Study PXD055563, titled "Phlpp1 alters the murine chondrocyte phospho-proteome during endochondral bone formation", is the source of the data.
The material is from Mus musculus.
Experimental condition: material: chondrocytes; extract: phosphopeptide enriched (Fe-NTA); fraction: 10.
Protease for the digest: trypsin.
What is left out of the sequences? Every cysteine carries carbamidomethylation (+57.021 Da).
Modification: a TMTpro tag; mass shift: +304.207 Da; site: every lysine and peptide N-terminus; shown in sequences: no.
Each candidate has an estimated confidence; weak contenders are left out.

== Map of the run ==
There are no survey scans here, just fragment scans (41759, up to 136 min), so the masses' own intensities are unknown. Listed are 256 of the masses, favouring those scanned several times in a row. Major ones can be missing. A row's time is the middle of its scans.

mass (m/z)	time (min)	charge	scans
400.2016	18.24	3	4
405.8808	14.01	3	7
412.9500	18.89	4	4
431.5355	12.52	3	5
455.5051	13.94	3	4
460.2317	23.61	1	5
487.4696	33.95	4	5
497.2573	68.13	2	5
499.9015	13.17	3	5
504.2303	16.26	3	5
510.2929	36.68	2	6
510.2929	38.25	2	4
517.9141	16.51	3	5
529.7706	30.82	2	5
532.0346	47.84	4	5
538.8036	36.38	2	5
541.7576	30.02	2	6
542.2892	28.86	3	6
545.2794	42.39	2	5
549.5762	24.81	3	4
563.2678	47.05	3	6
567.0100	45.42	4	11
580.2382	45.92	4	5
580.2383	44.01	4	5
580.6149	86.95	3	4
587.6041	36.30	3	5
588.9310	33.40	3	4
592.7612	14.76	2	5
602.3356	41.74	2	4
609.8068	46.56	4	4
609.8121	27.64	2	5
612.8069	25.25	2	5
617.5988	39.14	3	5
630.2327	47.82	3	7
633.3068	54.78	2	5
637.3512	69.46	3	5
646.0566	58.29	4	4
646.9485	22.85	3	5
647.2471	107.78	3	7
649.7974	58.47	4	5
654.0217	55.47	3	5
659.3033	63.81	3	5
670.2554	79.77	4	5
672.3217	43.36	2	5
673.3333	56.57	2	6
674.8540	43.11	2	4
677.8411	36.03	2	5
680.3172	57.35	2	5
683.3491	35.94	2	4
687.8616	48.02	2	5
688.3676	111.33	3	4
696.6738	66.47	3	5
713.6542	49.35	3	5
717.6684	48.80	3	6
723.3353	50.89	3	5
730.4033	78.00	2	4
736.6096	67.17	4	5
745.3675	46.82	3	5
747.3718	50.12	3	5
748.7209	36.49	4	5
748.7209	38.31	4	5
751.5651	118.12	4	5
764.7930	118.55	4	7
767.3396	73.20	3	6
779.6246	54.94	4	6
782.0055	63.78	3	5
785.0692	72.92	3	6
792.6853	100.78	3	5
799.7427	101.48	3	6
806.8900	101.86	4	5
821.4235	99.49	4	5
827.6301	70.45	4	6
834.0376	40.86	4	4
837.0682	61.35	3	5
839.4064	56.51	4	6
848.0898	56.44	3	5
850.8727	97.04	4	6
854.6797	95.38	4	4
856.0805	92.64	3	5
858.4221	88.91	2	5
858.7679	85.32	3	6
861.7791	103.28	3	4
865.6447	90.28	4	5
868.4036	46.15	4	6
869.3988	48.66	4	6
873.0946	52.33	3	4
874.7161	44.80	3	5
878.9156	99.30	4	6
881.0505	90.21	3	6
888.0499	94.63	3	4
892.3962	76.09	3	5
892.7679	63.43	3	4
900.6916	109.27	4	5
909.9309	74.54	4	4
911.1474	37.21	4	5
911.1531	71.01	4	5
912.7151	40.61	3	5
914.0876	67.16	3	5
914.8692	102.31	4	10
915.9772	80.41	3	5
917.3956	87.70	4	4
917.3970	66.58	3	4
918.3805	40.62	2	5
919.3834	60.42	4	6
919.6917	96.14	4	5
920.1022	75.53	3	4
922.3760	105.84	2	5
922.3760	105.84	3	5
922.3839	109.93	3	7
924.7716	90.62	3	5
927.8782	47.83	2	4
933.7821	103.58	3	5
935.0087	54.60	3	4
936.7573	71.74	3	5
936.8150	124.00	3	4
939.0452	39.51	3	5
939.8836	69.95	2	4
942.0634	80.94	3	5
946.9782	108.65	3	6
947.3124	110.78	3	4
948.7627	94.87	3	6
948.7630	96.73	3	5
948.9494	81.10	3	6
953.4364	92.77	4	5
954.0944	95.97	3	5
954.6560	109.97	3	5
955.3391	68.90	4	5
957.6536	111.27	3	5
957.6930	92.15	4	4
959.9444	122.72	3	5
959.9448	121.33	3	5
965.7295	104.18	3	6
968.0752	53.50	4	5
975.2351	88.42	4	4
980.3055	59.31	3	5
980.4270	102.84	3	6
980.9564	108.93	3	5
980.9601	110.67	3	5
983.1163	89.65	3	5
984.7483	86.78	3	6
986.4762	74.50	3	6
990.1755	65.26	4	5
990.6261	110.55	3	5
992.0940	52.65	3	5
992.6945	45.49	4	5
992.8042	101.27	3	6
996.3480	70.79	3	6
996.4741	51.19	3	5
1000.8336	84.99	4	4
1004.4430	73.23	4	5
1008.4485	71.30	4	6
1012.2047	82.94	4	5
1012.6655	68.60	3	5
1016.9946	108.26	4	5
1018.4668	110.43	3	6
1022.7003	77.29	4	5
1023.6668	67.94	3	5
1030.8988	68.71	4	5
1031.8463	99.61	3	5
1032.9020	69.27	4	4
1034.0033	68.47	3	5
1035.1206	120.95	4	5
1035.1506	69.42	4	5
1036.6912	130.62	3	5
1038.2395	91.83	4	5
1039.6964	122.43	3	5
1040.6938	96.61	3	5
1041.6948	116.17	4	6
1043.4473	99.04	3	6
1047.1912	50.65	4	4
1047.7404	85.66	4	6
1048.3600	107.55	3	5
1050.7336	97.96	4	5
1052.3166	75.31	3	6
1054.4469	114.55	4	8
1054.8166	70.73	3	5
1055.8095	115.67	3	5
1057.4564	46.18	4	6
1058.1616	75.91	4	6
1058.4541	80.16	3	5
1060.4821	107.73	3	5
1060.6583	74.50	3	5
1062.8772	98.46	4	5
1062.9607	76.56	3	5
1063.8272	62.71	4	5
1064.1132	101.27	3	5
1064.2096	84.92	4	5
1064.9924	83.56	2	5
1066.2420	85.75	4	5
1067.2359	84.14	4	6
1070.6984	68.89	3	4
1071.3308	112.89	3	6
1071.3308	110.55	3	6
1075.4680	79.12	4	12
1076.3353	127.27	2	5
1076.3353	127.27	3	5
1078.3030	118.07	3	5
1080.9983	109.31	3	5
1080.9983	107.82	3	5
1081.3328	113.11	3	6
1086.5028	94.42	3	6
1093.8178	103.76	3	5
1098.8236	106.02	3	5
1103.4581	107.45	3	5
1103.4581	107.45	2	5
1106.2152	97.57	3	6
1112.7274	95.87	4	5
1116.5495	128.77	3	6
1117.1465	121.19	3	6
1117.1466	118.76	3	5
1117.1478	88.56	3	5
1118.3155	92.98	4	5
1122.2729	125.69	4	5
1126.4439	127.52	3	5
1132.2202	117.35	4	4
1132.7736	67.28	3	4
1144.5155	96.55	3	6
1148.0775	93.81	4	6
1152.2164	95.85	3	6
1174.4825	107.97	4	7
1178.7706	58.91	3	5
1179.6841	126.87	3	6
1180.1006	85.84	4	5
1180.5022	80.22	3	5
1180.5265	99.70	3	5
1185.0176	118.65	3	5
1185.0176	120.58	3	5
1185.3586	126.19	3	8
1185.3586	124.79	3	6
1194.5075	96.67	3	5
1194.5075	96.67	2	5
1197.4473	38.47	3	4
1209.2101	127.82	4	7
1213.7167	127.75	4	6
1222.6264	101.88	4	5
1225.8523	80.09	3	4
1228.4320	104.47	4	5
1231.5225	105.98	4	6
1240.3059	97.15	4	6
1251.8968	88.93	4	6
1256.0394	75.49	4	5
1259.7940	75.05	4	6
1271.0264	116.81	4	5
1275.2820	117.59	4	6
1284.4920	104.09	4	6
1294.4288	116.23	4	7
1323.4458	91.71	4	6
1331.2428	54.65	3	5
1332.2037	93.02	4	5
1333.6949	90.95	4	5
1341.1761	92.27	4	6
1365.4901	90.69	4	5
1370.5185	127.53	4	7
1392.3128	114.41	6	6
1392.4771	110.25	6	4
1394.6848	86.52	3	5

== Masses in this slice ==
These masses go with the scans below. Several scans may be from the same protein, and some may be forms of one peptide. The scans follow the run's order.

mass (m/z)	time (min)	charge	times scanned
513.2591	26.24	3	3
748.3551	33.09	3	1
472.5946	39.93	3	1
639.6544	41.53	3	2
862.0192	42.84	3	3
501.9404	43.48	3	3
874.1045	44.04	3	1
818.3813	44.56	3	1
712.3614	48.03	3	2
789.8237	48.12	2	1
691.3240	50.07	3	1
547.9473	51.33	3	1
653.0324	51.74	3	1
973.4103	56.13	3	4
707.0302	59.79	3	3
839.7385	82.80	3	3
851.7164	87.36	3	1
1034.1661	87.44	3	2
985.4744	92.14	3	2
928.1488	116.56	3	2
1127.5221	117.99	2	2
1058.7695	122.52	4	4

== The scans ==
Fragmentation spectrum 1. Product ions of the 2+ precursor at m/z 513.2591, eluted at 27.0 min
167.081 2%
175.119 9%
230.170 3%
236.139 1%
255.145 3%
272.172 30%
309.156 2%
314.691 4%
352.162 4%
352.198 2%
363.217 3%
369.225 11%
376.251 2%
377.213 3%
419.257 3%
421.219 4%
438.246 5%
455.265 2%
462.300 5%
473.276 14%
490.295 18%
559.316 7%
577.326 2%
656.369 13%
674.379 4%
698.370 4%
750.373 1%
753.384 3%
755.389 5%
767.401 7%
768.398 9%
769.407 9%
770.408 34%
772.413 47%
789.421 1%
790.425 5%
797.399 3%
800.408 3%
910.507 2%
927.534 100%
Peak labels: y_1 (175.119), y_2 (272.172), b_2 (419.257), b_3 (490.295), y_2-NH3 (255.145), y_4-H3PO4 (438.246), b_5-H3PO4 (656.369), a_3 (462.300)
Possible sequences: {"GGAPS[+79.9663]PR": "50%", "GAGPS[+79.9663]PR": "10%"}
Another sequence also explains some of the peaks.
From: Trinucleotide repeat-containing gene 18 protein (Tnrc18, Q80WC3), if the peptide is right

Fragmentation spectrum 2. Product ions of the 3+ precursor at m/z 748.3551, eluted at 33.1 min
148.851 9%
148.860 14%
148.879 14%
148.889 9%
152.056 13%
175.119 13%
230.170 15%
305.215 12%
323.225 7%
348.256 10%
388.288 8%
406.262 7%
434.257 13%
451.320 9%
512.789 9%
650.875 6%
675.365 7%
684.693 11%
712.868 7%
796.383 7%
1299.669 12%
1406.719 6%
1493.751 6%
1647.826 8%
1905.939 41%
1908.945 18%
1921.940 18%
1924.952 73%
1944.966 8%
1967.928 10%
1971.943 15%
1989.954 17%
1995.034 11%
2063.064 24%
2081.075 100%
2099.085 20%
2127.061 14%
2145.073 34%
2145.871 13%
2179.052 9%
Peak labels: y_1 (175.119), y_6 2+ (512.789), y_10 2+ (712.868), b_1 (434.257), y_10-H2O (1406.719), y_11-H3PO4 (1493.751), a_1 (406.262), whole tag (305.215)
Possible sequences: {"EM[+15.9949]AS[+79.9663]PSSESNESKR": "85%"}
From: SEC23-interacting protein (Sec23ip, Q6NZC7)

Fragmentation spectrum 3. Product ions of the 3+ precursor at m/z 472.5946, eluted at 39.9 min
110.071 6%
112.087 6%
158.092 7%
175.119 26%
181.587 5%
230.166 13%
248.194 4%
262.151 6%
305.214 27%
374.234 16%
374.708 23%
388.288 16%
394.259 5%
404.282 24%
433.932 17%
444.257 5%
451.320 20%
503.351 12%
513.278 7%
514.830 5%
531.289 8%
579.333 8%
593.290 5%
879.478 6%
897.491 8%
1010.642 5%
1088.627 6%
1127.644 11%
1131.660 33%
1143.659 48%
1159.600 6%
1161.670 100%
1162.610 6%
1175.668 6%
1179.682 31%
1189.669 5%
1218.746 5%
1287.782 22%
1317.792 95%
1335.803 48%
Peak labels: y_1 (175.119), y_2 (262.151), b_1 (404.282), b_2 (503.351), b_4 2+ (394.259), y_1-NH3 (158.092), y_4-H3PO4 (444.257), y_5-H3PO4 (531.289), imm(R-NH3) (112.087), whole tag (305.214)
Possible sequences: {"VVQRSS[+79.9663]LSR": "65%", "VVQRS[+79.9663]SLSR": "20%", "VVQRSSLS[+79.9663]R": "15%"}
Too few site-determining ions to place the modification firmly.
From: Eukaryotic translation initiation factor 4 gamma 1 (Eif4g1, Q6NZJ6)

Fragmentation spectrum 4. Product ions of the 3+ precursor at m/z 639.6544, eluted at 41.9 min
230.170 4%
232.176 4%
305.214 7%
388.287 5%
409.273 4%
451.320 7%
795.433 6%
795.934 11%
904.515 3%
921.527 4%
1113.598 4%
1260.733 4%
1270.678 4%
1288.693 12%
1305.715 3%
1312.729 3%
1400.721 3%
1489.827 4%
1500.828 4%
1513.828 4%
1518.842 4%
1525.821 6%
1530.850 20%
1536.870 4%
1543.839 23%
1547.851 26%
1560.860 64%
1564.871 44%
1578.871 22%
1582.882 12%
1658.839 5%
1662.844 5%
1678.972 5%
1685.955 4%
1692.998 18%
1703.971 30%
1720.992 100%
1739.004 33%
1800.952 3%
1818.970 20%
Peak labels: y_1 (451.320), y_5-H2O (904.515), y_8-H3PO4 (1260.733), whole tag (305.214)
Possible sequences: {"S[+79.9663]SLS[+79.9663]RERGEK": "25%", "SS[+79.9663]LS[+79.9663]RERGEK": "20%", "S[+79.9663]S[+79.9663]LSRERGEK": "10%"}
Too few site-determining ions to place the modification firmly.
From: Eukaryotic translation initiation factor 4 gamma 1 (Eif4g1, Q6NZJ6), if the peptide is right

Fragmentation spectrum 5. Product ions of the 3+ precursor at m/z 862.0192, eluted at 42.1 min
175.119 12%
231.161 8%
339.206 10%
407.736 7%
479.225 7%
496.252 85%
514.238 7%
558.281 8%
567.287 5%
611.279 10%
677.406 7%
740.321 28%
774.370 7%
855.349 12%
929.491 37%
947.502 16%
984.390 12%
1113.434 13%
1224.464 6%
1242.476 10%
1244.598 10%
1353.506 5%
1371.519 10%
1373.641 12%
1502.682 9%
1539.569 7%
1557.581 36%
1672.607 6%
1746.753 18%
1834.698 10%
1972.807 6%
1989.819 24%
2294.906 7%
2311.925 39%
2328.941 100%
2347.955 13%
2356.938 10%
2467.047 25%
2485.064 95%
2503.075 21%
Peak labels: y_1 (175.119), y_4 (496.252), y_5 (611.279), y_6 (740.321), y_7 (855.349), y_8 (984.390), y_9 (1113.434), y_10 (1242.476), y_11 (1371.519), y_13 (1557.581), y_14 (1672.607), b_1 2+ (231.161), b_5 2+ (514.238), y_4-NH3 (479.225), y_10-H2O (1224.464), y_11-H2O (1353.506), y_13-H2O (1539.569), b_3-H3PO4 (677.406), b_3-H3PO4 2+ (339.206), b_4-H3PO4 2+ (407.736), b_5-H3PO4 (929.491), b_7-H3PO4 2+ (558.281), b_8-H3PO4 (1244.598), b_9-H3PO4 (1373.641), b_10-H3PO4 (1502.682), b_12-H3PO4 (1746.753)
Possible sequences: {"RFS[+79.9663]HDGEEEEEDEDYGTR": "99%"}
From: Zinc finger CCCH domain-containing protein 14 (Zc3h14, Q8BJ05)

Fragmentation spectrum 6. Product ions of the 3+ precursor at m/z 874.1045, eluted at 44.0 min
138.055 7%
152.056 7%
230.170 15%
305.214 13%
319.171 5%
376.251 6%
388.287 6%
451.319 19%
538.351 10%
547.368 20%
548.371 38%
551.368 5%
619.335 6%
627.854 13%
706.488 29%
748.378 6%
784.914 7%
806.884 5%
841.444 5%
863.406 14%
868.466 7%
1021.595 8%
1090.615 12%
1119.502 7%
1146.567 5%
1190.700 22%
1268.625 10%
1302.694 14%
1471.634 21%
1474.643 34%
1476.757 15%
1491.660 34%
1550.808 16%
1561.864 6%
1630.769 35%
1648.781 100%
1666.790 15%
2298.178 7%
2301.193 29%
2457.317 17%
Peak labels: y_1 (451.319), y_2 (538.351), y_5 (868.466), y_9 (1268.625), b_6-H3PO4 2+ (627.854), precursor-H3PO4 3+ (841.444), whole tag (305.214)
Possible sequences: {"TKEM[+15.9949]AS[+79.9663]PSSESNESK": "85%"}
From: SEC23-interacting protein (Sec23ip, Q6NZC7)

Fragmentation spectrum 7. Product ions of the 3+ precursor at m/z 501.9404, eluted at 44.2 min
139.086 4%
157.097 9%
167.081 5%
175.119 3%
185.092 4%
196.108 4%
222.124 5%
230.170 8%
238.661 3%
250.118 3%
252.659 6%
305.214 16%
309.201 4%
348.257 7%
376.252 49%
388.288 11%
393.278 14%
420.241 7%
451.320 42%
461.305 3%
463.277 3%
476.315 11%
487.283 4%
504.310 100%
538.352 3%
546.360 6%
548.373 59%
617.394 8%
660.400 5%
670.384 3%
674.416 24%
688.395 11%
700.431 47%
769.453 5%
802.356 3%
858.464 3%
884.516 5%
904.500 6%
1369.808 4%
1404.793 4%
Peak labels: y_1 (451.320), y_2 (548.373), b_1 (376.252), b_2 (504.310), b_4 (688.395), y_3-H3PO4 (617.394), y_3-H3PO4 2+ (309.201), b_2-NH3 (487.283), b_4-H2O (670.384), b_6-H3PO4 (858.464), a_1 (348.257), a_2 (476.315), a_4 (660.400), internal PS-CO (157.097), internal PS-H2O (167.081), internal PS (185.092), whole tag (305.214)
Possible sequences: {"AQPSTS[+79.9663]PK": "98%"}
From: Cytoplasmic 60S subunit biogenesis factor ZNF622 (Znf622, Q91VY9)

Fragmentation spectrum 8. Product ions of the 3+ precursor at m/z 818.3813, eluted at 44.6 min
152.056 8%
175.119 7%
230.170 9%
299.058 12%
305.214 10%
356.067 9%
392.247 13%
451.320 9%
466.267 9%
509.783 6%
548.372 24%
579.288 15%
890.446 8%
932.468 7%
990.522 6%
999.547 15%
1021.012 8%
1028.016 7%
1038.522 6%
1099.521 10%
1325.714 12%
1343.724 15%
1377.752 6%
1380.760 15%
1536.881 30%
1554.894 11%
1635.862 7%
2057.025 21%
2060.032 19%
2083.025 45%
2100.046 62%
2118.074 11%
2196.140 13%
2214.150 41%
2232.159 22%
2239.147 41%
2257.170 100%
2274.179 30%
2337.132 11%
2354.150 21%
Peak labels: y_1 (175.119), y_5 (579.288), b_7 2+ (466.267), y_8-H3PO4 (932.468), b_11-H3PO4 (1325.714), whole tag (305.214)
Possible sequences: {"AASSGPRS[+79.9663]PLDQRS[+79.9663]PYGSR": "50%", "AAS[+79.9663]SGPRSPLDQRS[+79.9663]PYGSR": "5%"}
Too few site-determining ions to place the modification firmly.
From: Chromodomain-helicase-DNA-binding protein 1 (Chd1, P40201), if the peptide is right

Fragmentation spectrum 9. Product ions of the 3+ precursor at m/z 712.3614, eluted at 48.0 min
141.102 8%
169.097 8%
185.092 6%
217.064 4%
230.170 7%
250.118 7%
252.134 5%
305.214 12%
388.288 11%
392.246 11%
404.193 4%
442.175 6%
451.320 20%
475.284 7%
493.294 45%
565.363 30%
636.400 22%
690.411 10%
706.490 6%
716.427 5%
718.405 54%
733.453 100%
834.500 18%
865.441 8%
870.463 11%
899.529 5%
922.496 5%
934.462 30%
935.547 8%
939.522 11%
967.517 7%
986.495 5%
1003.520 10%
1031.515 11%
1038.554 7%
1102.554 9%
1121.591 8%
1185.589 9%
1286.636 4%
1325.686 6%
Peak labels: y_1 (451.320), y_2 (565.363), y_3 (636.400), y_4 (733.453), y_5 (834.500), y_6 (935.547), b_1 (392.246), b_2 (493.294), b_4 (718.405), b_5 (865.441), y_4-NH3 (716.427), b_2-H2O (475.284), b_6-H3PO4 (934.462), b_7-H3PO4 (1031.515), b_8-H3PO4 (1102.554), a_4 (690.411), internal PA-CO (141.102), internal PA (169.097), whole tag (305.214)
Possible sequences: {"STPQM[+15.9949]S[+79.9663]PATTPANK": "99%"}
From: GTPase-activating protein and VPS9 domain-containing protein 1 (Gapvd1, Q6PAR5)

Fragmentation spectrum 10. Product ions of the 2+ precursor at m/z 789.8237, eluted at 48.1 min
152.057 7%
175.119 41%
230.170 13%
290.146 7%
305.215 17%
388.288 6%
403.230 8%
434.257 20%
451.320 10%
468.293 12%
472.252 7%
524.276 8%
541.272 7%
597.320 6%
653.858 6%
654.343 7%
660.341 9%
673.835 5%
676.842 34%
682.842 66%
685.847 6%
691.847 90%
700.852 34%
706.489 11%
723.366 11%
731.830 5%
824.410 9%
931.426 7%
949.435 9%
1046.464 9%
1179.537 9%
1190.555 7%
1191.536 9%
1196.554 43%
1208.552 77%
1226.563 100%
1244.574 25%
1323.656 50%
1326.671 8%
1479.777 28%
Peak labels: y_1 (175.119), y_2 (290.146), y_3 (403.230), b_1 (434.257), b_2 (597.320), b_3 (654.343), y_4-H3PO4 (472.252), b_4-H3PO4 (723.366), b_5-H3PO4 (824.410), b_8-H3PO4 (1191.536), whole tag (305.215)
Possible sequences: {"EYGS[+79.9663]TSS[+79.9663]IDR": "75%", "EYGSTS[+79.9663]S[+79.9663]IDR": "5%", "EYGS[+79.9663]TS[+79.9663]SIDR": "5%", "EYGST[+79.9663]SS[+79.9663]IDR": "5%"}
Too few site-determining ions to place the modification firmly.
From: Signal-induced proliferation-associated 1-like protein 2 (Sipa1l2, Q80TE4)

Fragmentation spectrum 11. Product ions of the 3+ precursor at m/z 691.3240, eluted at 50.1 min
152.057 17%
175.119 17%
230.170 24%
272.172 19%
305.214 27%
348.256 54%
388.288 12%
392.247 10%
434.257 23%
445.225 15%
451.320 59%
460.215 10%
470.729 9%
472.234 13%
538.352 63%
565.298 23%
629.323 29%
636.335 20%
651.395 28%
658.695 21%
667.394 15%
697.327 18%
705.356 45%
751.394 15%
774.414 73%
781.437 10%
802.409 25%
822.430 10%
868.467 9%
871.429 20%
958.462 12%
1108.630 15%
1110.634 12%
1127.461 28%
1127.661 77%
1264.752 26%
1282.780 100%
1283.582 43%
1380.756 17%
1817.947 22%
Peak labels: y_1 (451.320), y_2 (538.352), y_3 (667.394), y_4 (781.437), y_5 (868.467), b_1 (434.257), b_2 (565.298), b_3 (636.335), b_4-H3PO4 (705.356), b_5-H3PO4 (802.409), whole tag (305.214)
Possible sequences: {"EMAS[+79.9663]PSSESNESK picked at isotope +1": "95%"}
From: SEC23-interacting protein (Sec23ip, Q6NZC7)

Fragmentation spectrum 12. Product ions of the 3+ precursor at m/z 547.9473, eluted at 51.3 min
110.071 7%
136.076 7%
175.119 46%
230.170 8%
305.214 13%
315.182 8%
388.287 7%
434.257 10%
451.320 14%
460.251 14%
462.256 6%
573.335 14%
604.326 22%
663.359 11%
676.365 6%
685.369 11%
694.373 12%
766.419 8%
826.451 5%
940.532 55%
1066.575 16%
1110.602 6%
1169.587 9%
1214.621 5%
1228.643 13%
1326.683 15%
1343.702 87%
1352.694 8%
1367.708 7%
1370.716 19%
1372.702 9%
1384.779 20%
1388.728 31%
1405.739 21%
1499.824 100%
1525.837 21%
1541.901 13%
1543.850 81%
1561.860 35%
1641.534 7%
Peak labels: y_1 (175.119), y_4 (460.251), y_5 (573.335), y_8 (940.532), b_1 (434.257), b_9 (1352.694), y_7-NH3 (826.451), y_8-NH3 2+ (462.256), y_10-H3PO4 (1110.602), b_3-H3PO4 (604.326), b_10-H3PO4 2+ (685.369), whole tag (305.214)
Possible sequences: {"ETS[+79.9663]PNRIGLDR": "85%", "ET[+79.9663]SPNRIGLDR": "15%"}
Too few site-determining ions to place the modification firmly.
From: CLIP-associating protein 1 (Clasp1, A0A087WNW8)

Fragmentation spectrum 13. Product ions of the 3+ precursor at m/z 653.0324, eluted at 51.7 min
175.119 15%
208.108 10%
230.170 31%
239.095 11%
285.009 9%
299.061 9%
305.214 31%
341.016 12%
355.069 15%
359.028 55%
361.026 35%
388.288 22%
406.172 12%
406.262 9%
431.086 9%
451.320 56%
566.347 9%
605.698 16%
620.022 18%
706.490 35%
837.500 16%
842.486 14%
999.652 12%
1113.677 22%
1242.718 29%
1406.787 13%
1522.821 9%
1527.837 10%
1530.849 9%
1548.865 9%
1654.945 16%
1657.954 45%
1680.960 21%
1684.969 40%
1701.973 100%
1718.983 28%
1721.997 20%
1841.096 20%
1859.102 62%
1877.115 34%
Peak labels: y_1 (451.320), y_5 (837.500), b_1 (406.262), whole tag (305.214)
Possible sequences: {"TS[+79.9663]KDTGEVK": "85%"}
From: Trinucleotide repeat-containing gene 18 protein (Tnrc18, Q80WC3)

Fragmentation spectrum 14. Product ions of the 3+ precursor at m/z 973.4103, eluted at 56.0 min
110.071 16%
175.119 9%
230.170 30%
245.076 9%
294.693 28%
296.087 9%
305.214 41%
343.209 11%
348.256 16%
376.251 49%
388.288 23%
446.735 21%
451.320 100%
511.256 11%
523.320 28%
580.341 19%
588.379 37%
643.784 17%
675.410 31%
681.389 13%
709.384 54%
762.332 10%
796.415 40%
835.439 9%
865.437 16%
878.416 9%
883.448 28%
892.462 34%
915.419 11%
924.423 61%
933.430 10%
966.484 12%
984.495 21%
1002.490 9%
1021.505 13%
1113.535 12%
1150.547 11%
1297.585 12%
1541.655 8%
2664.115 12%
Peak labels: y_1 (451.320), y_2 (588.379), y_2 2+ (294.693), y_3 (675.410), y_4 (835.439), y_5 (892.462), y_5 2+ (446.735), y_6 (1021.505), y_6 2+ (511.256), y_7 (1150.547), y_10 2+ (762.332), b_1 (376.251), b_2 (523.320), b_3 (580.341), b_4 (709.384), b_5 (796.415), b_6 (883.448), b_7 (984.495), b_8 (1113.535), b_6-H2O (865.437), b_7-H2O (966.484), b_10-H3PO4 (1297.585), b_12-H3PO4 (1541.655), a_1 (348.256), a_4 (681.389), internal DE (245.076), imm(H) (110.071), whole tag (305.214)
Possible sequences: {"AFGESSTES[+79.9663]DEDEEEGCSHK": "99%"}
From: E3 ubiquitin-protein ligase PPP1R11 (Ppp1r11, Q8K1L5)

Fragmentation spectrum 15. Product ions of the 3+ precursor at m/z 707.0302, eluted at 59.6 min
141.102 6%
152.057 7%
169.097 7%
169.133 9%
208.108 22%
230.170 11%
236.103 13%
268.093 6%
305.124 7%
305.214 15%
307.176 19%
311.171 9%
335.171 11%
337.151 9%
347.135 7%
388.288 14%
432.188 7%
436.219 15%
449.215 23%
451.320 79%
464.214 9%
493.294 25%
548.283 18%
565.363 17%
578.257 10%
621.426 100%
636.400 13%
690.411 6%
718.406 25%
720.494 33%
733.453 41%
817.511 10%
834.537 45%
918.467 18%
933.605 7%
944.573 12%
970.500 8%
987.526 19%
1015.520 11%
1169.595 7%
Against scan 9, the neutral mass is about 15.99 Da lighter. The peaks in common include that scan's b_2, b_4, y_1, y_2, y_3 and y_4.
Peak labels: y_1 (451.320), y_2 (565.363), y_3 (636.400), y_4 (733.453), b_2 (493.294), b_4 (718.406), b_6-H3PO4 (918.467), b_7-H3PO4 (1015.520), a_4 (690.411), whole tag (305.214)
Possible sequences: {"STPQMS[+79.9663]PATTPANK": "95%"}
From: GTPase-activating protein and VPS9 domain-containing protein 1 (Gapvd1, Q6PAR5)

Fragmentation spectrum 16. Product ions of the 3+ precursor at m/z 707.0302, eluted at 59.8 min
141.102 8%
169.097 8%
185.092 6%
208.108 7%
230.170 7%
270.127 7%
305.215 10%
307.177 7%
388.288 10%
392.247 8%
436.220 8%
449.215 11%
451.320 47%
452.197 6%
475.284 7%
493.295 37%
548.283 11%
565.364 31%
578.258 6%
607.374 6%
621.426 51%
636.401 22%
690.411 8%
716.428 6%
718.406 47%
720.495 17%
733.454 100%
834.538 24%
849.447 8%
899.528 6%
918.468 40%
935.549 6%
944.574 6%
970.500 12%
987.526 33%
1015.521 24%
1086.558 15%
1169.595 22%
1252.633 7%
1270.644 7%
The same precursor as scan 15 and at about the same time. The peaks in common include that scan's b_2, b_4, y_1, y_2, y_3 and y_4.
Peak labels: y_1 (451.320), y_2 (565.364), y_3 (636.401), y_4 (733.454), y_6 (935.549), y_9 (1270.644), b_1 (392.247), b_2 (493.295), b_4 (718.406), b_5 (849.447), y_4-NH3 (716.428), y_9-H2O (1252.633), b_2-H2O (475.284), b_6-H3PO4 (918.468), b_7-H3PO4 (1015.521), b_8-H3PO4 (1086.558), a_4 (690.411), internal PA-CO (141.102), internal PA (169.097), whole tag (305.215)
Possible sequences: {"STPQMS[+79.9663]PATTPANK": "99%"}
From: GTPase-activating protein and VPS9 domain-containing protein 1 (Gapvd1, Q6PAR5)

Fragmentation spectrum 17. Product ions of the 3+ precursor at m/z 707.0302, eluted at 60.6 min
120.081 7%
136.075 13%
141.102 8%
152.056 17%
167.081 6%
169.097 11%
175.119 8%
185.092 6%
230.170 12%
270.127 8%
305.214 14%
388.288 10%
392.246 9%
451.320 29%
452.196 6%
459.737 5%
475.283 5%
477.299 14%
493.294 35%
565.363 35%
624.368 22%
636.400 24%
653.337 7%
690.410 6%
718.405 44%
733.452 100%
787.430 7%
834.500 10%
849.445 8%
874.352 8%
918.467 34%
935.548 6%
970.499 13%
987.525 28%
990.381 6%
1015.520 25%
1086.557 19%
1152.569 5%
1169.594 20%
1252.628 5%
Same precursor as scan 15. Recurring here: that scan's b_2, b_4, y_1, y_2, y_3 and y_4.
Peak labels: y_1 (451.320), y_2 (565.363), y_3 (636.400), y_4 (733.452), y_5 (834.500), y_6 (935.548), b_1 (392.246), b_2 (493.294), b_4 (718.405), b_5 (849.445), y_9-H2O (1252.628), b_2-H2O (475.283), b_6-H3PO4 (918.467), b_7-H3PO4 (1015.520), b_8-H3PO4 (1086.557), a_4 (690.410), internal PA-CO (141.102), internal PA (169.097), whole tag (305.214)
Possible sequences: {"STPQMS[+79.9663]PATTPANK": "99%"}
From: GTPase-activating protein and VPS9 domain-containing protein 1 (Gapvd1, Q6PAR5)

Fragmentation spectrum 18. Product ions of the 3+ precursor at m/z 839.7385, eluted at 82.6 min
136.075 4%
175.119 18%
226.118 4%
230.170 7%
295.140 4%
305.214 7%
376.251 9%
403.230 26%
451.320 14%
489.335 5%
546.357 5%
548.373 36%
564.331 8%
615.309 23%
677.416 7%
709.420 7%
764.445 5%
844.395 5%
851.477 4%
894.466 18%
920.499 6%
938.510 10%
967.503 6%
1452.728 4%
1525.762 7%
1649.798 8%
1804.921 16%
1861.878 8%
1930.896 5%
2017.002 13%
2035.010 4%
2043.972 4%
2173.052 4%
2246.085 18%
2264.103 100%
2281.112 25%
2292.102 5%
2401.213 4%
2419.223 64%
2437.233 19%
Peak labels: y_1 (175.119), y_3 (403.230), y_5 (615.309), b_1 (376.251), b_2 (489.335), b_3 (546.357), b_4 (709.420), b_6 (967.503), b_10 (1525.762), y_8-H3PO4 (894.466), y_12-H3PO4 (1452.728), y_16-H3PO4 (1930.896), y_17-H3PO4 (2043.972), b_13-H3PO4 (1804.921), b_15-H3PO4 (2017.002), imm(Y) (136.075), whole tag (305.214)
Possible sequences: {"AIGYEECIERPLS[+79.9663]PDVER": "99%"}
From: Myb/SANT-like DNA-binding domain-containing protein 2 (Msantd2, Q6NZR2)

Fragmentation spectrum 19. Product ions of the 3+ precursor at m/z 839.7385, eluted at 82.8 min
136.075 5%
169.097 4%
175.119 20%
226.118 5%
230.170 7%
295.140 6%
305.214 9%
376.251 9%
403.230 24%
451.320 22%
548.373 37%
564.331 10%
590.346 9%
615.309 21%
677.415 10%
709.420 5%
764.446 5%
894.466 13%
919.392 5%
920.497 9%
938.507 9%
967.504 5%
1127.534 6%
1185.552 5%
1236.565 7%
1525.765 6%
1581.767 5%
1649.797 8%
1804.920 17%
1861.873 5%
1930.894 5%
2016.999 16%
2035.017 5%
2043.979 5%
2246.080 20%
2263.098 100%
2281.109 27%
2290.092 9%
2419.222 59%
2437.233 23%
Same precursor as scan 18 and at about the same time. Shared peaks include that scan's b_1, b_4, b_6, b_10, y_1, y_3 and y_5.
Peak labels: y_1 (175.119), y_3 (403.230), y_5 (615.309), b_1 (376.251), b_4 (709.420), b_6 (967.504), b_7 (1127.534), b_10 (1525.765), y_8-H3PO4 (894.466), y_13-H3PO4 (1581.767), y_16-H3PO4 (1930.894), y_17-H3PO4 (2043.979), b_13-H3PO4 (1804.920), b_15-H3PO4 (2016.999), imm(Y) (136.075), whole tag (305.214)
Possible sequences: {"AIGYEECIERPLS[+79.9663]PDVER": "99%"}
From: Myb/SANT-like DNA-binding domain-containing protein 2 (Msantd2, Q6NZR2)

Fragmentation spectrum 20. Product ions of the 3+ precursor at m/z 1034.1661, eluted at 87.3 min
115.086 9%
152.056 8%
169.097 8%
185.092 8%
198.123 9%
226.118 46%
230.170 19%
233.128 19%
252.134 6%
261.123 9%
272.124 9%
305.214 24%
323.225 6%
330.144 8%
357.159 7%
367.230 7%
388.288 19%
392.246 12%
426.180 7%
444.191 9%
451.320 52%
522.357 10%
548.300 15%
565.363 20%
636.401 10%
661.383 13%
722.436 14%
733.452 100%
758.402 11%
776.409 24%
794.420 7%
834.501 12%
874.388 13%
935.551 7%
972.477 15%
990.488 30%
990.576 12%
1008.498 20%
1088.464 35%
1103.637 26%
Compared with scan 15, the neutral mass is about 981.41 Da heavier. The peaks in common include that scan's y_1, y_2, y_3 and y_4.
Peak labels: y_1 (451.320), y_2 (565.363), y_3 (636.401), y_4 (733.452), y_4 2+ (367.230), y_5 (834.501), y_6 (935.551), y_8 (1103.637), b_1 (392.246), b_5 (874.388), b_3-H3PO4 (548.300), b_4-H3PO4 (661.383), b_5-H3PO4 (776.409), b_7-H3PO4 (1008.498), b_7-H2O (1088.464), internal PA (169.097), internal SP (185.092), internal PQ-CO (198.123), internal PQ (226.118), internal PY-CO (233.128), internal PY (261.123), internal PQM (357.159), internal PQMS (444.191), whole tag (305.214)
Possible sequences: {"SSS[+79.9663]LDMTPYSTPQMSPATTPANK": "60%", "SS[+79.9663]SLDMTPYSTPQMSPATTPANK": "35%"}
Too few site-determining ions to place the modification firmly.
From: GTPase-activating protein and VPS9 domain-containing protein 1 (Gapvd1, Q6PAR5)

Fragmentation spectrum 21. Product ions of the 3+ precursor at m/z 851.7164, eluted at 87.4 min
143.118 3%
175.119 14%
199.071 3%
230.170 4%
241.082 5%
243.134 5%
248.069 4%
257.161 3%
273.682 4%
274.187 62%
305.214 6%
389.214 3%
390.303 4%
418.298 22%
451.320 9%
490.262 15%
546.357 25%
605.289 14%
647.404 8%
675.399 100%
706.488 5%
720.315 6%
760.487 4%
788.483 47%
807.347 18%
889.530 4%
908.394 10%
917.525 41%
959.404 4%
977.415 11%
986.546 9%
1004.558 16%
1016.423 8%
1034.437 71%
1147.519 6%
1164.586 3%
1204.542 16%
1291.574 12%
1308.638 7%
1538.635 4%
Peak labels: y_1 (175.119), y_2 (274.187), y_3 (389.214), y_4 (490.262), y_5 (605.289), y_6 (720.315), y_7 (807.347), y_8 (908.394), b_1 (418.298), b_2 (546.357), b_3 (675.399), b_4 (788.483), b_5 (917.525), b_6 (1004.558), b_7 (1164.586), b_9 (1308.638), y_2-NH3 (257.161), y_9-H3PO4 (977.415), y_10-H3PO4 (1034.437), y_11-H3PO4 (1147.519), y_12-H3PO4 (1204.542), y_13-H3PO4 (1291.574), y_15-H3PO4 (1538.635), b_6-H2O (986.546), a_1 (390.303), a_3 (647.404), a_4 (760.487), a_5 (889.530), internal EL (243.134), internal SC (248.069), whole tag (305.214)
Possible sequences: {"LQELESCSGLGS[+79.9663]TSDDTDVR": "95%"}
From: GTPase-activating protein and VPS9 domain-containing protein 1 (Gapvd1, Q6PAR5)

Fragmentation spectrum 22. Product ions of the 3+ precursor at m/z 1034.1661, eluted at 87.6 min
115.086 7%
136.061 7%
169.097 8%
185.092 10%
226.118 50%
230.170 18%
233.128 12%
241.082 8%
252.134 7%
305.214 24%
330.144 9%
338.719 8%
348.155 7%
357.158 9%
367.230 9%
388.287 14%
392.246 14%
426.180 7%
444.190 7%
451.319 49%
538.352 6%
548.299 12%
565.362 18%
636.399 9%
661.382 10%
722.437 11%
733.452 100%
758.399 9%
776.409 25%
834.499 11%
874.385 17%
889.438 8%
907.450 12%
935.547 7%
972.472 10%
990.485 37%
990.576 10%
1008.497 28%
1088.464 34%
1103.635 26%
Relative to scan 15, this peptide measures about 981.41 Da heavier. Shared peaks include that scan's y_1, y_2, y_3 and y_4.
Peak labels: y_1 (451.319), y_2 (565.362), y_3 (636.399), y_4 (733.452), y_4 2+ (367.230), y_5 (834.499), y_6 (935.547), y_8 (1103.635), b_1 (392.246), b_5 (874.385), b_3-H3PO4 (548.299), b_4-H3PO4 (661.382), b_5-H3PO4 (776.409), b_6-H3PO4 (907.450), b_7-H3PO4 (1008.497), b_7-H2O (1088.464), internal PA (169.097), internal SP (185.092), internal PQ (226.118), internal PYS-H2O (330.144), internal PYS (348.155), internal PQM (357.158), internal PQMS (444.190), whole tag (305.214)
Possible sequences: {"SSS[+79.9663]LDMTPYSTPQMSPATTPANK": "60%", "SS[+79.9663]SLDMTPYSTPQMSPATTPANK": "40%"}
Too few site-determining ions to place the modification firmly.
From: GTPase-activating protein and VPS9 domain-containing protein 1 (Gapvd1, Q6PAR5)

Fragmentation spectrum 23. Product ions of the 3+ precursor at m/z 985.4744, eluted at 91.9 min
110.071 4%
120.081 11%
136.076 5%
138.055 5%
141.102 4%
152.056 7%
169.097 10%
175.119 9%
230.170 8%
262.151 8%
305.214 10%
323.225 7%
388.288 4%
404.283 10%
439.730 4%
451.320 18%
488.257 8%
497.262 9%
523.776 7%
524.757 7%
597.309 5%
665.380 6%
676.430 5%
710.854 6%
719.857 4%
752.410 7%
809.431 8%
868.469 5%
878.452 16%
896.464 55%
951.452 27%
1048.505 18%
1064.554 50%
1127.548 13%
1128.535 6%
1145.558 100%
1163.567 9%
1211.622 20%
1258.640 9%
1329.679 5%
Peak labels: y_1 (175.119), y_2 (262.151), b_1 (404.283), b_4 (665.380), b_5 (752.410), b_6 (809.431), b_7 (896.464), b_9 (1064.554), b_10 (1211.622), y_9-H3PO4 (951.452), y_10-H3PO4 (1048.505), y_10-H3PO4 2+ (524.757), y_11-H3PO4 (1145.558), y_12-H3PO4 (1258.640), y_13-H3PO4 (1329.679), b_7-H2O (878.452), a_7 (868.469), internal PA-CO (141.102), internal PA (169.097), imm(F) (120.081), imm(Y) (136.076), whole tag (305.214)
Possible sequences: {"VSSSSGSPAFSSAAALPPGS[+79.9663]YASLESR": "50%", "VSSSSGSPAFSSAAALPPGSYAS[+79.9663]LESR": "45%"}
Too few site-determining ions to place the modification firmly.
From: CLIP-associating protein 1 (Clasp1, A0A087WNW8)

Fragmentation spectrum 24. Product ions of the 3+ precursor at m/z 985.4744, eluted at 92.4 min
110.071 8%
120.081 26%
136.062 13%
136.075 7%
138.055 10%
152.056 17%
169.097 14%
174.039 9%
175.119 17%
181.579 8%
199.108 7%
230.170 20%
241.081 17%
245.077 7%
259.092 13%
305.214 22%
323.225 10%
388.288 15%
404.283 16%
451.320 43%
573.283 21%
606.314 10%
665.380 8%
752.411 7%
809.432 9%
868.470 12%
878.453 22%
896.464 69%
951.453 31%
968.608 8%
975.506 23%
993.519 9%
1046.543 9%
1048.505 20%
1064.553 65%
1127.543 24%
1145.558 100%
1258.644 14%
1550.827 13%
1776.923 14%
Peak labels: y_1 (175.119), b_1 (404.283), b_4 (665.380), b_5 (752.411), b_6 (809.432), b_7 (896.464), b_8 (993.519), b_9 (1064.553), y_9-H3PO4 (951.453), y_10-H3PO4 (1048.505), y_11-H3PO4 (1145.558), y_11-H3PO4 2+ (573.283), y_12-H3PO4 (1258.644), b_7-H2O (878.453), b_8-H2O (975.506), b_9-H2O (1046.543), a_7 (868.470), internal PA (169.097), imm(F) (120.081), imm(Y) (136.075), whole tag (305.214)
Possible sequences: {"VSSSSGSPAFSSAAALPPGS[+79.9663]YASLESR": "30%", "VSSSSGSPAFSSAAALPPGSYASLES[+79.9663]R": "30%", "VSSSSGSPAFSSAAALPPGSYAS[+79.9663]LESR": "25%"}
Too few site-determining ions to place the modification firmly.
From: CLIP-associating protein 1 (Clasp1, A0A087WNW8)

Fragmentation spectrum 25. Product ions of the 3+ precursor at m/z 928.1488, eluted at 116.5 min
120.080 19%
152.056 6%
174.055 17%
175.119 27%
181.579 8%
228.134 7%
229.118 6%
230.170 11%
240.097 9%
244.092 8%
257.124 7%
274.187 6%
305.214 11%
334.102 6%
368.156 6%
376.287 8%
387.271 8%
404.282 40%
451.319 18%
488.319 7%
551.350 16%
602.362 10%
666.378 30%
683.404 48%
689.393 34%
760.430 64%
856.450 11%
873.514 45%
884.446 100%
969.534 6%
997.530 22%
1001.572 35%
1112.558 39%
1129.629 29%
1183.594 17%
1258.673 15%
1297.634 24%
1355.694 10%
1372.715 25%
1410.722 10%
Peak labels: y_1 (175.119), y_2 (274.187), y_3 (387.271), y_4 (488.319), y_5 (602.362), y_6 (689.393), y_7 (760.430), y_8 (873.514), y_9 (1001.572), y_10 (1129.629), y_11 (1258.673), y_12 (1372.715), b_1 (404.282), b_2 (551.350), b_3 (666.378), b_4 (884.446), b_5 (997.530), b_6 (1112.558), b_7 (1183.594), b_8 (1297.634), b_9 (1410.722), y_12-NH3 (1355.694), a_1 (376.287), a_4 (856.450), a_5 (969.534), internal NL (228.134), internal ID (229.118), internal NE (244.092), internal QQ (257.124), internal DW[+31.9898] (334.102), imm(F) (120.080), whole tag (305.214)
Possible sequences: {"VFDW[+31.9898]IDANLNEQQIASNTLVR": "90%"}
From: Eukaryotic translation initiation factor 4 gamma 1 (Eif4g1, Q6NZJ6)

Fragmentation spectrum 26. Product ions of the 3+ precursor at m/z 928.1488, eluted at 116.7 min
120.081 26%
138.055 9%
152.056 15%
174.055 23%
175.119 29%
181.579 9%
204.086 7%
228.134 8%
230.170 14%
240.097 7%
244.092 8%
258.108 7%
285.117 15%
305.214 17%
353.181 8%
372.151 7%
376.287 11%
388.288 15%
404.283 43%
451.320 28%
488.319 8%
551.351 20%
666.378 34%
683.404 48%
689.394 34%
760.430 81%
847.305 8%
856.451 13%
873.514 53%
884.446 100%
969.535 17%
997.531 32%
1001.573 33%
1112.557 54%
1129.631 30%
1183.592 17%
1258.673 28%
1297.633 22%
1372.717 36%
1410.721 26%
Same precursor as scan 25 and at about the same time. Shared peaks include that scan's y_4, y_6, y_7, y_8, y_9, y_10, y_11 and y_12.
Peak labels: y_1 (175.119), y_4 (488.319), y_6 (689.394), y_7 (760.430), y_8 (873.514), y_9 (1001.573), y_10 (1129.631), y_11 (1258.673), y_12 (1372.717), b_1 (404.283), b_2 (551.351), b_3 (666.378), b_4 (884.446), b_5 (997.531), b_6 (1112.557), b_7 (1183.592), b_8 (1297.633), b_9 (1410.721), a_1 (376.287), a_4 (856.451), a_5 (969.535), internal NL (228.134), internal EQ-H2O (240.097), internal NE (244.092), internal EQ (258.108), internal NEQ (372.151), imm(F) (120.081), whole tag (305.214)
Possible sequences: {"VFDW[+31.9898]IDANLNEQQIASNTLVR": "90%"}
From: Eukaryotic translation initiation factor 4 gamma 1 (Eif4g1, Q6NZJ6)

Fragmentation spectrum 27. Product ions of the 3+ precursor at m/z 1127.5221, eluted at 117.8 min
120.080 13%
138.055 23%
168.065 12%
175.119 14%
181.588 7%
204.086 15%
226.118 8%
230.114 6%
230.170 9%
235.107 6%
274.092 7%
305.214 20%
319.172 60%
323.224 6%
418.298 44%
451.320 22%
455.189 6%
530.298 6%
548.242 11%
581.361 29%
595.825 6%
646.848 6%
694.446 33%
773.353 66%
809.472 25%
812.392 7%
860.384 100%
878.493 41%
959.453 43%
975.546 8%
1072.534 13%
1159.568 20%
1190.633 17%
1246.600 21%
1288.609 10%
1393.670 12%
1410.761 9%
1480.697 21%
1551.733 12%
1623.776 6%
Peak labels: y_1 (175.119), y_3 (319.172), y_6 (548.242), y_8 (773.353), y_9 (860.384), y_10 (959.453), y_11 (1072.534), y_12 (1159.568), y_13 (1246.600), y_14 (1393.670), y_15 (1480.697), y_16 (1551.733), b_1 (418.298), b_2 (581.361), b_3 (694.446), b_4 (809.472), b_8 (1288.609), b_5-H3PO4 (878.493), b_6-H3PO4 (975.546), b_8-H3PO4 (1190.633), internal PQ (226.118), internal SAA (230.114), internal SF (235.107), internal PQGGD (455.189), imm(F) (120.080), whole tag (305.214)
Possible sequences: {"IYIDS[+79.9663]PTNTS[+79.9663]ISAASFSSLVSPQGGDGSR picked at isotope +2": "50%", "IYIDS[+79.9663]PTNTSIS[+79.9663]AASFSSLVSPQGGDGSR picked at isotope +2": "40%", "IYIDS[+79.9663]PTNT[+79.9663]SISAASFSSLVSPQGGDGSR picked at isotope +2": "10%"}
Too few site-determining ions to place the modification firmly.
From: Sphingomyelin phosphodiesterase 3 (Smpd3, Q9JJY3)

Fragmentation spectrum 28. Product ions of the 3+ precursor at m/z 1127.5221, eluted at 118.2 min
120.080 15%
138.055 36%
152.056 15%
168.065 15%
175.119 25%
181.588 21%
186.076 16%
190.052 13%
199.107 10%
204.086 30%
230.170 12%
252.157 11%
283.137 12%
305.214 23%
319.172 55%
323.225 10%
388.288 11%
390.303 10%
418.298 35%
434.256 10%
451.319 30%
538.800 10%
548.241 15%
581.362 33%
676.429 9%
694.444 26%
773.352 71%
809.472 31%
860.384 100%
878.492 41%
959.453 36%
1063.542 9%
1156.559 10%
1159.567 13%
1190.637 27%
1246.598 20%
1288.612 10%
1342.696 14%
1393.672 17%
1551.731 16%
Peak labels: y_1 (175.119), y_3 (319.172), y_6 (548.241), y_8 (773.352), y_9 (860.384), y_10 (959.453), y_12 (1159.567), y_13 (1246.598), y_14 (1393.672), y_16 (1551.731), b_1 (418.298), b_2 (581.362), b_3 (694.444), b_4 (809.472), b_8 (1288.612), b_3-H2O (676.429), b_5-H3PO4 (878.492), b_7-H2O (1156.559), b_8-H3PO4 (1190.637), a_1 (390.303), internal PT (199.107), internal PQG (283.137), imm(F) (120.080), whole tag (305.214)
Possible sequences: {"IYIDS[+79.9663]PTNTS[+79.9663]ISAASFSSLVSPQGGDGSR picked at isotope +2": "45%", "IYIDS[+79.9663]PTNTSIS[+79.9663]AASFSSLVSPQGGDGSR picked at isotope +2": "30%", "IYIDS[+79.9663]PTNT[+79.9663]SISAASFSSLVSPQGGDGSR picked at isotope +2": "10%", "IYIDS[+79.9663]PTNTSISAAS[+79.9663]FSSLVSPQGGDGSR picked at isotope +2": "10%"}
Too few site-determining ions to place the modification firmly.
From: Sphingomyelin phosphodiesterase 3 (Smpd3, Q9JJY3)

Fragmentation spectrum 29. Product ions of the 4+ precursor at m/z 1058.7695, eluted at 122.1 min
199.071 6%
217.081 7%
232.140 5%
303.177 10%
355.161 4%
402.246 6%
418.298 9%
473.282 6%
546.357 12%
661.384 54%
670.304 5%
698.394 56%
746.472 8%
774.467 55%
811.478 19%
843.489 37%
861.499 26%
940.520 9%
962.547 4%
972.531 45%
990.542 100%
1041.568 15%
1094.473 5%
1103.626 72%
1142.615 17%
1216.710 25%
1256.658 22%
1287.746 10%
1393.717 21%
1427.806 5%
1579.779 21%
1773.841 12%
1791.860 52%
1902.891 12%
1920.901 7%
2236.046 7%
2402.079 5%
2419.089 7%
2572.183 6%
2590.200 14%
Peak labels: y_2 (232.140), y_3 (303.177), y_4 (402.246), y_5 (473.282), y_7 (698.394), y_8 (811.478), y_9 (940.520), y_10 (1041.568), y_11 (1142.615), y_12 (1256.658), y_13 (1393.717), y_15 (1579.779), y_17 (1791.860), y_18 (1920.901), y_21 (2236.046), b_1 (418.298), b_2 (546.357), b_3 (661.384), b_4 (774.467), b_5 (861.499), b_6 (990.542), b_7 (1103.626), b_8 (1216.710), b_9 (1287.746), y_17-H2O (1773.841), y_18-H2O (1902.891), y_25-H3PO4 (2590.200), b_5-H2O (843.489), b_6-H2O (972.531), b_11-H2O (1427.806), a_4 (746.472), a_6 (962.547), internal SE-H2O (199.071), internal SE (217.081)
Possible sequences: {"LQDISELLATGVGLS[+79.9663]DSEVEPDGEHNTTELPQAVAGR": "60%", "LQDISELLATGVGLSDS[+79.9663]EVEPDGEHNTTELPQAVAGR": "25%", "LQDISELLAT[+79.9663]GVGLSDSEVEPDGEHNTTELPQAVAGR": "15%"}
Too few site-determining ions to place the modification firmly.
From: Suppressor of SWI4 1 homolog (Ppan, Q91YU8)

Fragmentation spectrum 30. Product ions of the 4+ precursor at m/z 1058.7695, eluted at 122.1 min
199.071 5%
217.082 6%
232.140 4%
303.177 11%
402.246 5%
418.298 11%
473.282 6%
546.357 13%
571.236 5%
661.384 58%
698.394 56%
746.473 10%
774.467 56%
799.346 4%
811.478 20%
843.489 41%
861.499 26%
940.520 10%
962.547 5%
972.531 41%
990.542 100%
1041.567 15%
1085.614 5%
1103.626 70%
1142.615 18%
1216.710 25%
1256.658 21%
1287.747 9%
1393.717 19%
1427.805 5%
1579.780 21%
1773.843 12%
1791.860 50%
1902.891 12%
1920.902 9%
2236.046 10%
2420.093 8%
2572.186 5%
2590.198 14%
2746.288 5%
Peak labels: y_2 (232.140), y_3 (303.177), y_4 (402.246), y_5 (473.282), y_7 (698.394), y_8 (811.478), y_9 (940.520), y_10 (1041.567), y_11 (1142.615), y_12 (1256.658), y_13 (1393.717), y_15 (1579.780), y_17 (1791.860), y_18 (1920.902), y_21 (2236.046), b_1 (418.298), b_2 (546.357), b_3 (661.384), b_4 (774.467), b_5 (861.499), b_6 (990.542), b_7 (1103.626), b_8 (1216.710), b_9 (1287.747), y_17-H2O (1773.843), y_18-H2O (1902.891), y_23-H3PO4 (2420.093), y_25-H3PO4 (2590.198), y_27-H3PO4 (2746.288), b_5-H2O (843.489), b_6-H2O (972.531), b_7-H2O (1085.614), b_11-H2O (1427.805), a_4 (746.473), a_6 (962.547), internal SE-H2O (199.071), internal SE (217.082)
Possible sequences: {"LQDISELLATGVGLS[+79.9663]DSEVEPDGEHNTTELPQAVAGR": "65%", "LQDISELLATGVGLSDS[+79.9663]EVEPDGEHNTTELPQAVAGR": "25%", "LQDISELLAT[+79.9663]GVGLSDSEVEPDGEHNTTELPQAVAGR": "5%"}
Too few site-determining ions to place the modification firmly.
From: Suppressor of SWI4 1 homolog (Ppan, Q91YU8)

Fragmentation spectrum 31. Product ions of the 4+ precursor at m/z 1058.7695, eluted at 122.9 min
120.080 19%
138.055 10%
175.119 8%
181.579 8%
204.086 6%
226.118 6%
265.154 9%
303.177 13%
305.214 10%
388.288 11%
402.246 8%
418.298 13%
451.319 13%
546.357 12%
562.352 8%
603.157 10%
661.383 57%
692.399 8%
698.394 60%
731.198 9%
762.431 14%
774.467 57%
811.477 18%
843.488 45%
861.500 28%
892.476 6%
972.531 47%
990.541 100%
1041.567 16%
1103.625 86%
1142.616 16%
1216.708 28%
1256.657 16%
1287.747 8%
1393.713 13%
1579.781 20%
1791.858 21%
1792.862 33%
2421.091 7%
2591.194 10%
Peak labels: y_1 (175.119), y_3 (303.177), y_4 (402.246), y_7 (698.394), y_8 (811.477), y_10 (1041.567), y_11 (1142.616), y_12 (1256.657), y_13 (1393.713), y_15 (1579.781), y_17 (1791.858), b_1 (418.298), b_2 (546.357), b_3 (661.383), b_4 (774.467), b_5 (861.500), b_6 (990.541), b_7 (1103.625), b_8 (1216.708), b_9 (1287.747), b_5-H2O (843.488), b_6-H2O (972.531), internal PQ (226.118), whole tag (305.214), y_17 iso1 (1792.862)
Possible sequences: {"LQDISELLATGVGLSDS[+79.9663]EVEPDGEHNTTELPQAVAGR": "40%", "LQDISELLATGVGLS[+79.9663]DSEVEPDGEHNTTELPQAVAGR": "35%", "LQDISELLAT[+79.9663]GVGLSDSEVEPDGEHNTTELPQAVAGR": "20%"}
Too few site-determining ions to place the modification firmly.
From: Suppressor of SWI4 1 homolog (Ppan, Q91YU8)

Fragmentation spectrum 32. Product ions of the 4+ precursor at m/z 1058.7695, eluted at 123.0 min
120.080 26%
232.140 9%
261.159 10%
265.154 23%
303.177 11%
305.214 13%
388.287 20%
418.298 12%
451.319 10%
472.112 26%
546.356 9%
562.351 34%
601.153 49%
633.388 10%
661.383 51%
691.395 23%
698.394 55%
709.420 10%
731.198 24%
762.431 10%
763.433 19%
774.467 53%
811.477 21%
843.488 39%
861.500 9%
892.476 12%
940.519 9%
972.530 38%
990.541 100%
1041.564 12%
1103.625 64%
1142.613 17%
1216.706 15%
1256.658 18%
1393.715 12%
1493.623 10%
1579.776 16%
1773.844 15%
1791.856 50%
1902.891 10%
Peak labels: y_2 (232.140), y_3 (303.177), y_7 (698.394), y_8 (811.477), y_9 (940.519), y_10 (1041.564), y_11 (1142.613), y_12 (1256.658), y_13 (1393.715), y_15 (1579.776), y_17 (1791.856), b_1 (418.298), b_2 (546.356), b_3 (661.383), b_4 (774.467), b_5 (861.500), b_6 (990.541), b_7 (1103.625), b_8 (1216.706), y_17-H2O (1773.844), y_18-H2O (1902.891), b_5-H2O (843.488), b_6-H2O (972.530), a_3 (633.388), whole tag (305.214)
Possible sequences: {"LQDISELLATGVGLSDS[+79.9663]EVEPDGEHNTTELPQAVAGR": "35%", "LQDISELLATGVGLS[+79.9663]DSEVEPDGEHNTTELPQAVAGR": "35%", "LQDISELLAT[+79.9663]GVGLSDSEVEPDGEHNTTELPQAVAGR": "25%"}
Too few site-determining ions to place the modification firmly.
From: Suppressor of SWI4 1 homolog (Ppan, Q91YU8)

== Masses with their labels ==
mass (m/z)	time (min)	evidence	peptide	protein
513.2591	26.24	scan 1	GGAPS[+79.9663]PR (uncertain)	Tnrc18, if the peptide is right
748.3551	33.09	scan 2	EM[+15.9949]AS[+79.9663]PSSESNESKR	Sec23ip
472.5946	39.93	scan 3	VVQRSS[+79.9663]LSR (site uncertain)	Eif4g1
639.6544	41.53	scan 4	S[+79.9663]SLS[+79.9663]RERGEK (only a guess)	Eif4g1, if the peptide is right
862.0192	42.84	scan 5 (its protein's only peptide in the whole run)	RFS[+79.9663]HDGEEEEEDEDYGTR	Zc3h14 (rests on one peptide)
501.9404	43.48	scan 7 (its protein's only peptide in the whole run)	AQPSTS[+79.9663]PK	Znf622 (rests on one peptide)
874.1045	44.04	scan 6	TKEM[+15.9949]AS[+79.9663]PSSESNESK	Sec23ip
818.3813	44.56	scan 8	AASSGPRS[+79.9663]PLDQRS[+79.9663]PYGSR (only a guess)	Chd1, if the peptide is right
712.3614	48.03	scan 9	STPQM[+15.9949]S[+79.9663]PATTPANK	Gapvd1
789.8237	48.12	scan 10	EYGS[+79.9663]TSS[+79.9663]IDR (site uncertain)	Sipa1l2
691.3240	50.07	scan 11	EMAS[+79.9663]PSSESNESK picked at isotope +1	Sec23ip
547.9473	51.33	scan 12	ETS[+79.9663]PNRIGLDR (site uncertain)	Clasp1
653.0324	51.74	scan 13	TS[+79.9663]KDTGEVK	Tnrc18
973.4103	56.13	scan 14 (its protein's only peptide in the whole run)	AFGESSTES[+79.9663]DEDEEEGCSHK	Ppp1r11 (rests on one peptide)
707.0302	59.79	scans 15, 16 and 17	STPQMS[+79.9663]PATTPANK	Gapvd1
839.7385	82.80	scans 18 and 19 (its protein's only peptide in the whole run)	AIGYEECIERPLS[+79.9663]PDVER	Msantd2 (rests on one peptide)
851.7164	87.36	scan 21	LQELESCSGLGS[+79.9663]TSDDTDVR	Gapvd1
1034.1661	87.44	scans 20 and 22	SSS[+79.9663]LDMTPYSTPQMSPATTPANK (site uncertain)	Gapvd1
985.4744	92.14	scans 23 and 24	VSSSSGSPAFSSAAALPPGS[+79.9663]YASLESR (site uncertain)	Clasp1
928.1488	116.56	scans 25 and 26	VFDW[+31.9898]IDANLNEQQIASNTLVR	Eif4g1
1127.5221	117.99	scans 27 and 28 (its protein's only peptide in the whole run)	IYIDS[+79.9663]PTNTS[+79.9663]ISAASFSSLVSPQGGDGSR picked at isotope +2 (site uncertain)	Smpd3 (rests on one peptide)
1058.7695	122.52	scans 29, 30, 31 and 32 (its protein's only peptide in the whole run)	LQDISELLATGVGLS[+79.9663]DSEVEPDGEHNTTELPQAVAGR (site uncertain)	Ppan (rests on one peptide)

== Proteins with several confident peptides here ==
- Scans 2, 6 and 11: 3 peptides of SEC23-interacting protein (Sec23ip, Q6NZC7). These scans cover residues 730-745 of its 998 residues.
- Scans 3, 25 and 26: 2 peptides of Eukaryotic translation initiation factor 4 gamma 1 (Eif4g1, Q6NZJ6). These scans cover residues 1142-1150 and 1460-1480 of its 1600 residues. Scan 4 may belong here too.
- Scans 9, 15, 16, 17, 20, 21 and 22: 3 peptides of GTPase-activating protein and VPS9 domain-containing protein 1 (Gapvd1, Q6PAR5). These scans cover residues 452-474 and 735-754 of its 1458 residues.
- Scans 12, 23 and 24: 2 peptides of CLIP-associating protein 1 (Clasp1, A0A087WNW8). These scans cover residues 614-640 and 734-744 of its 1475 residues.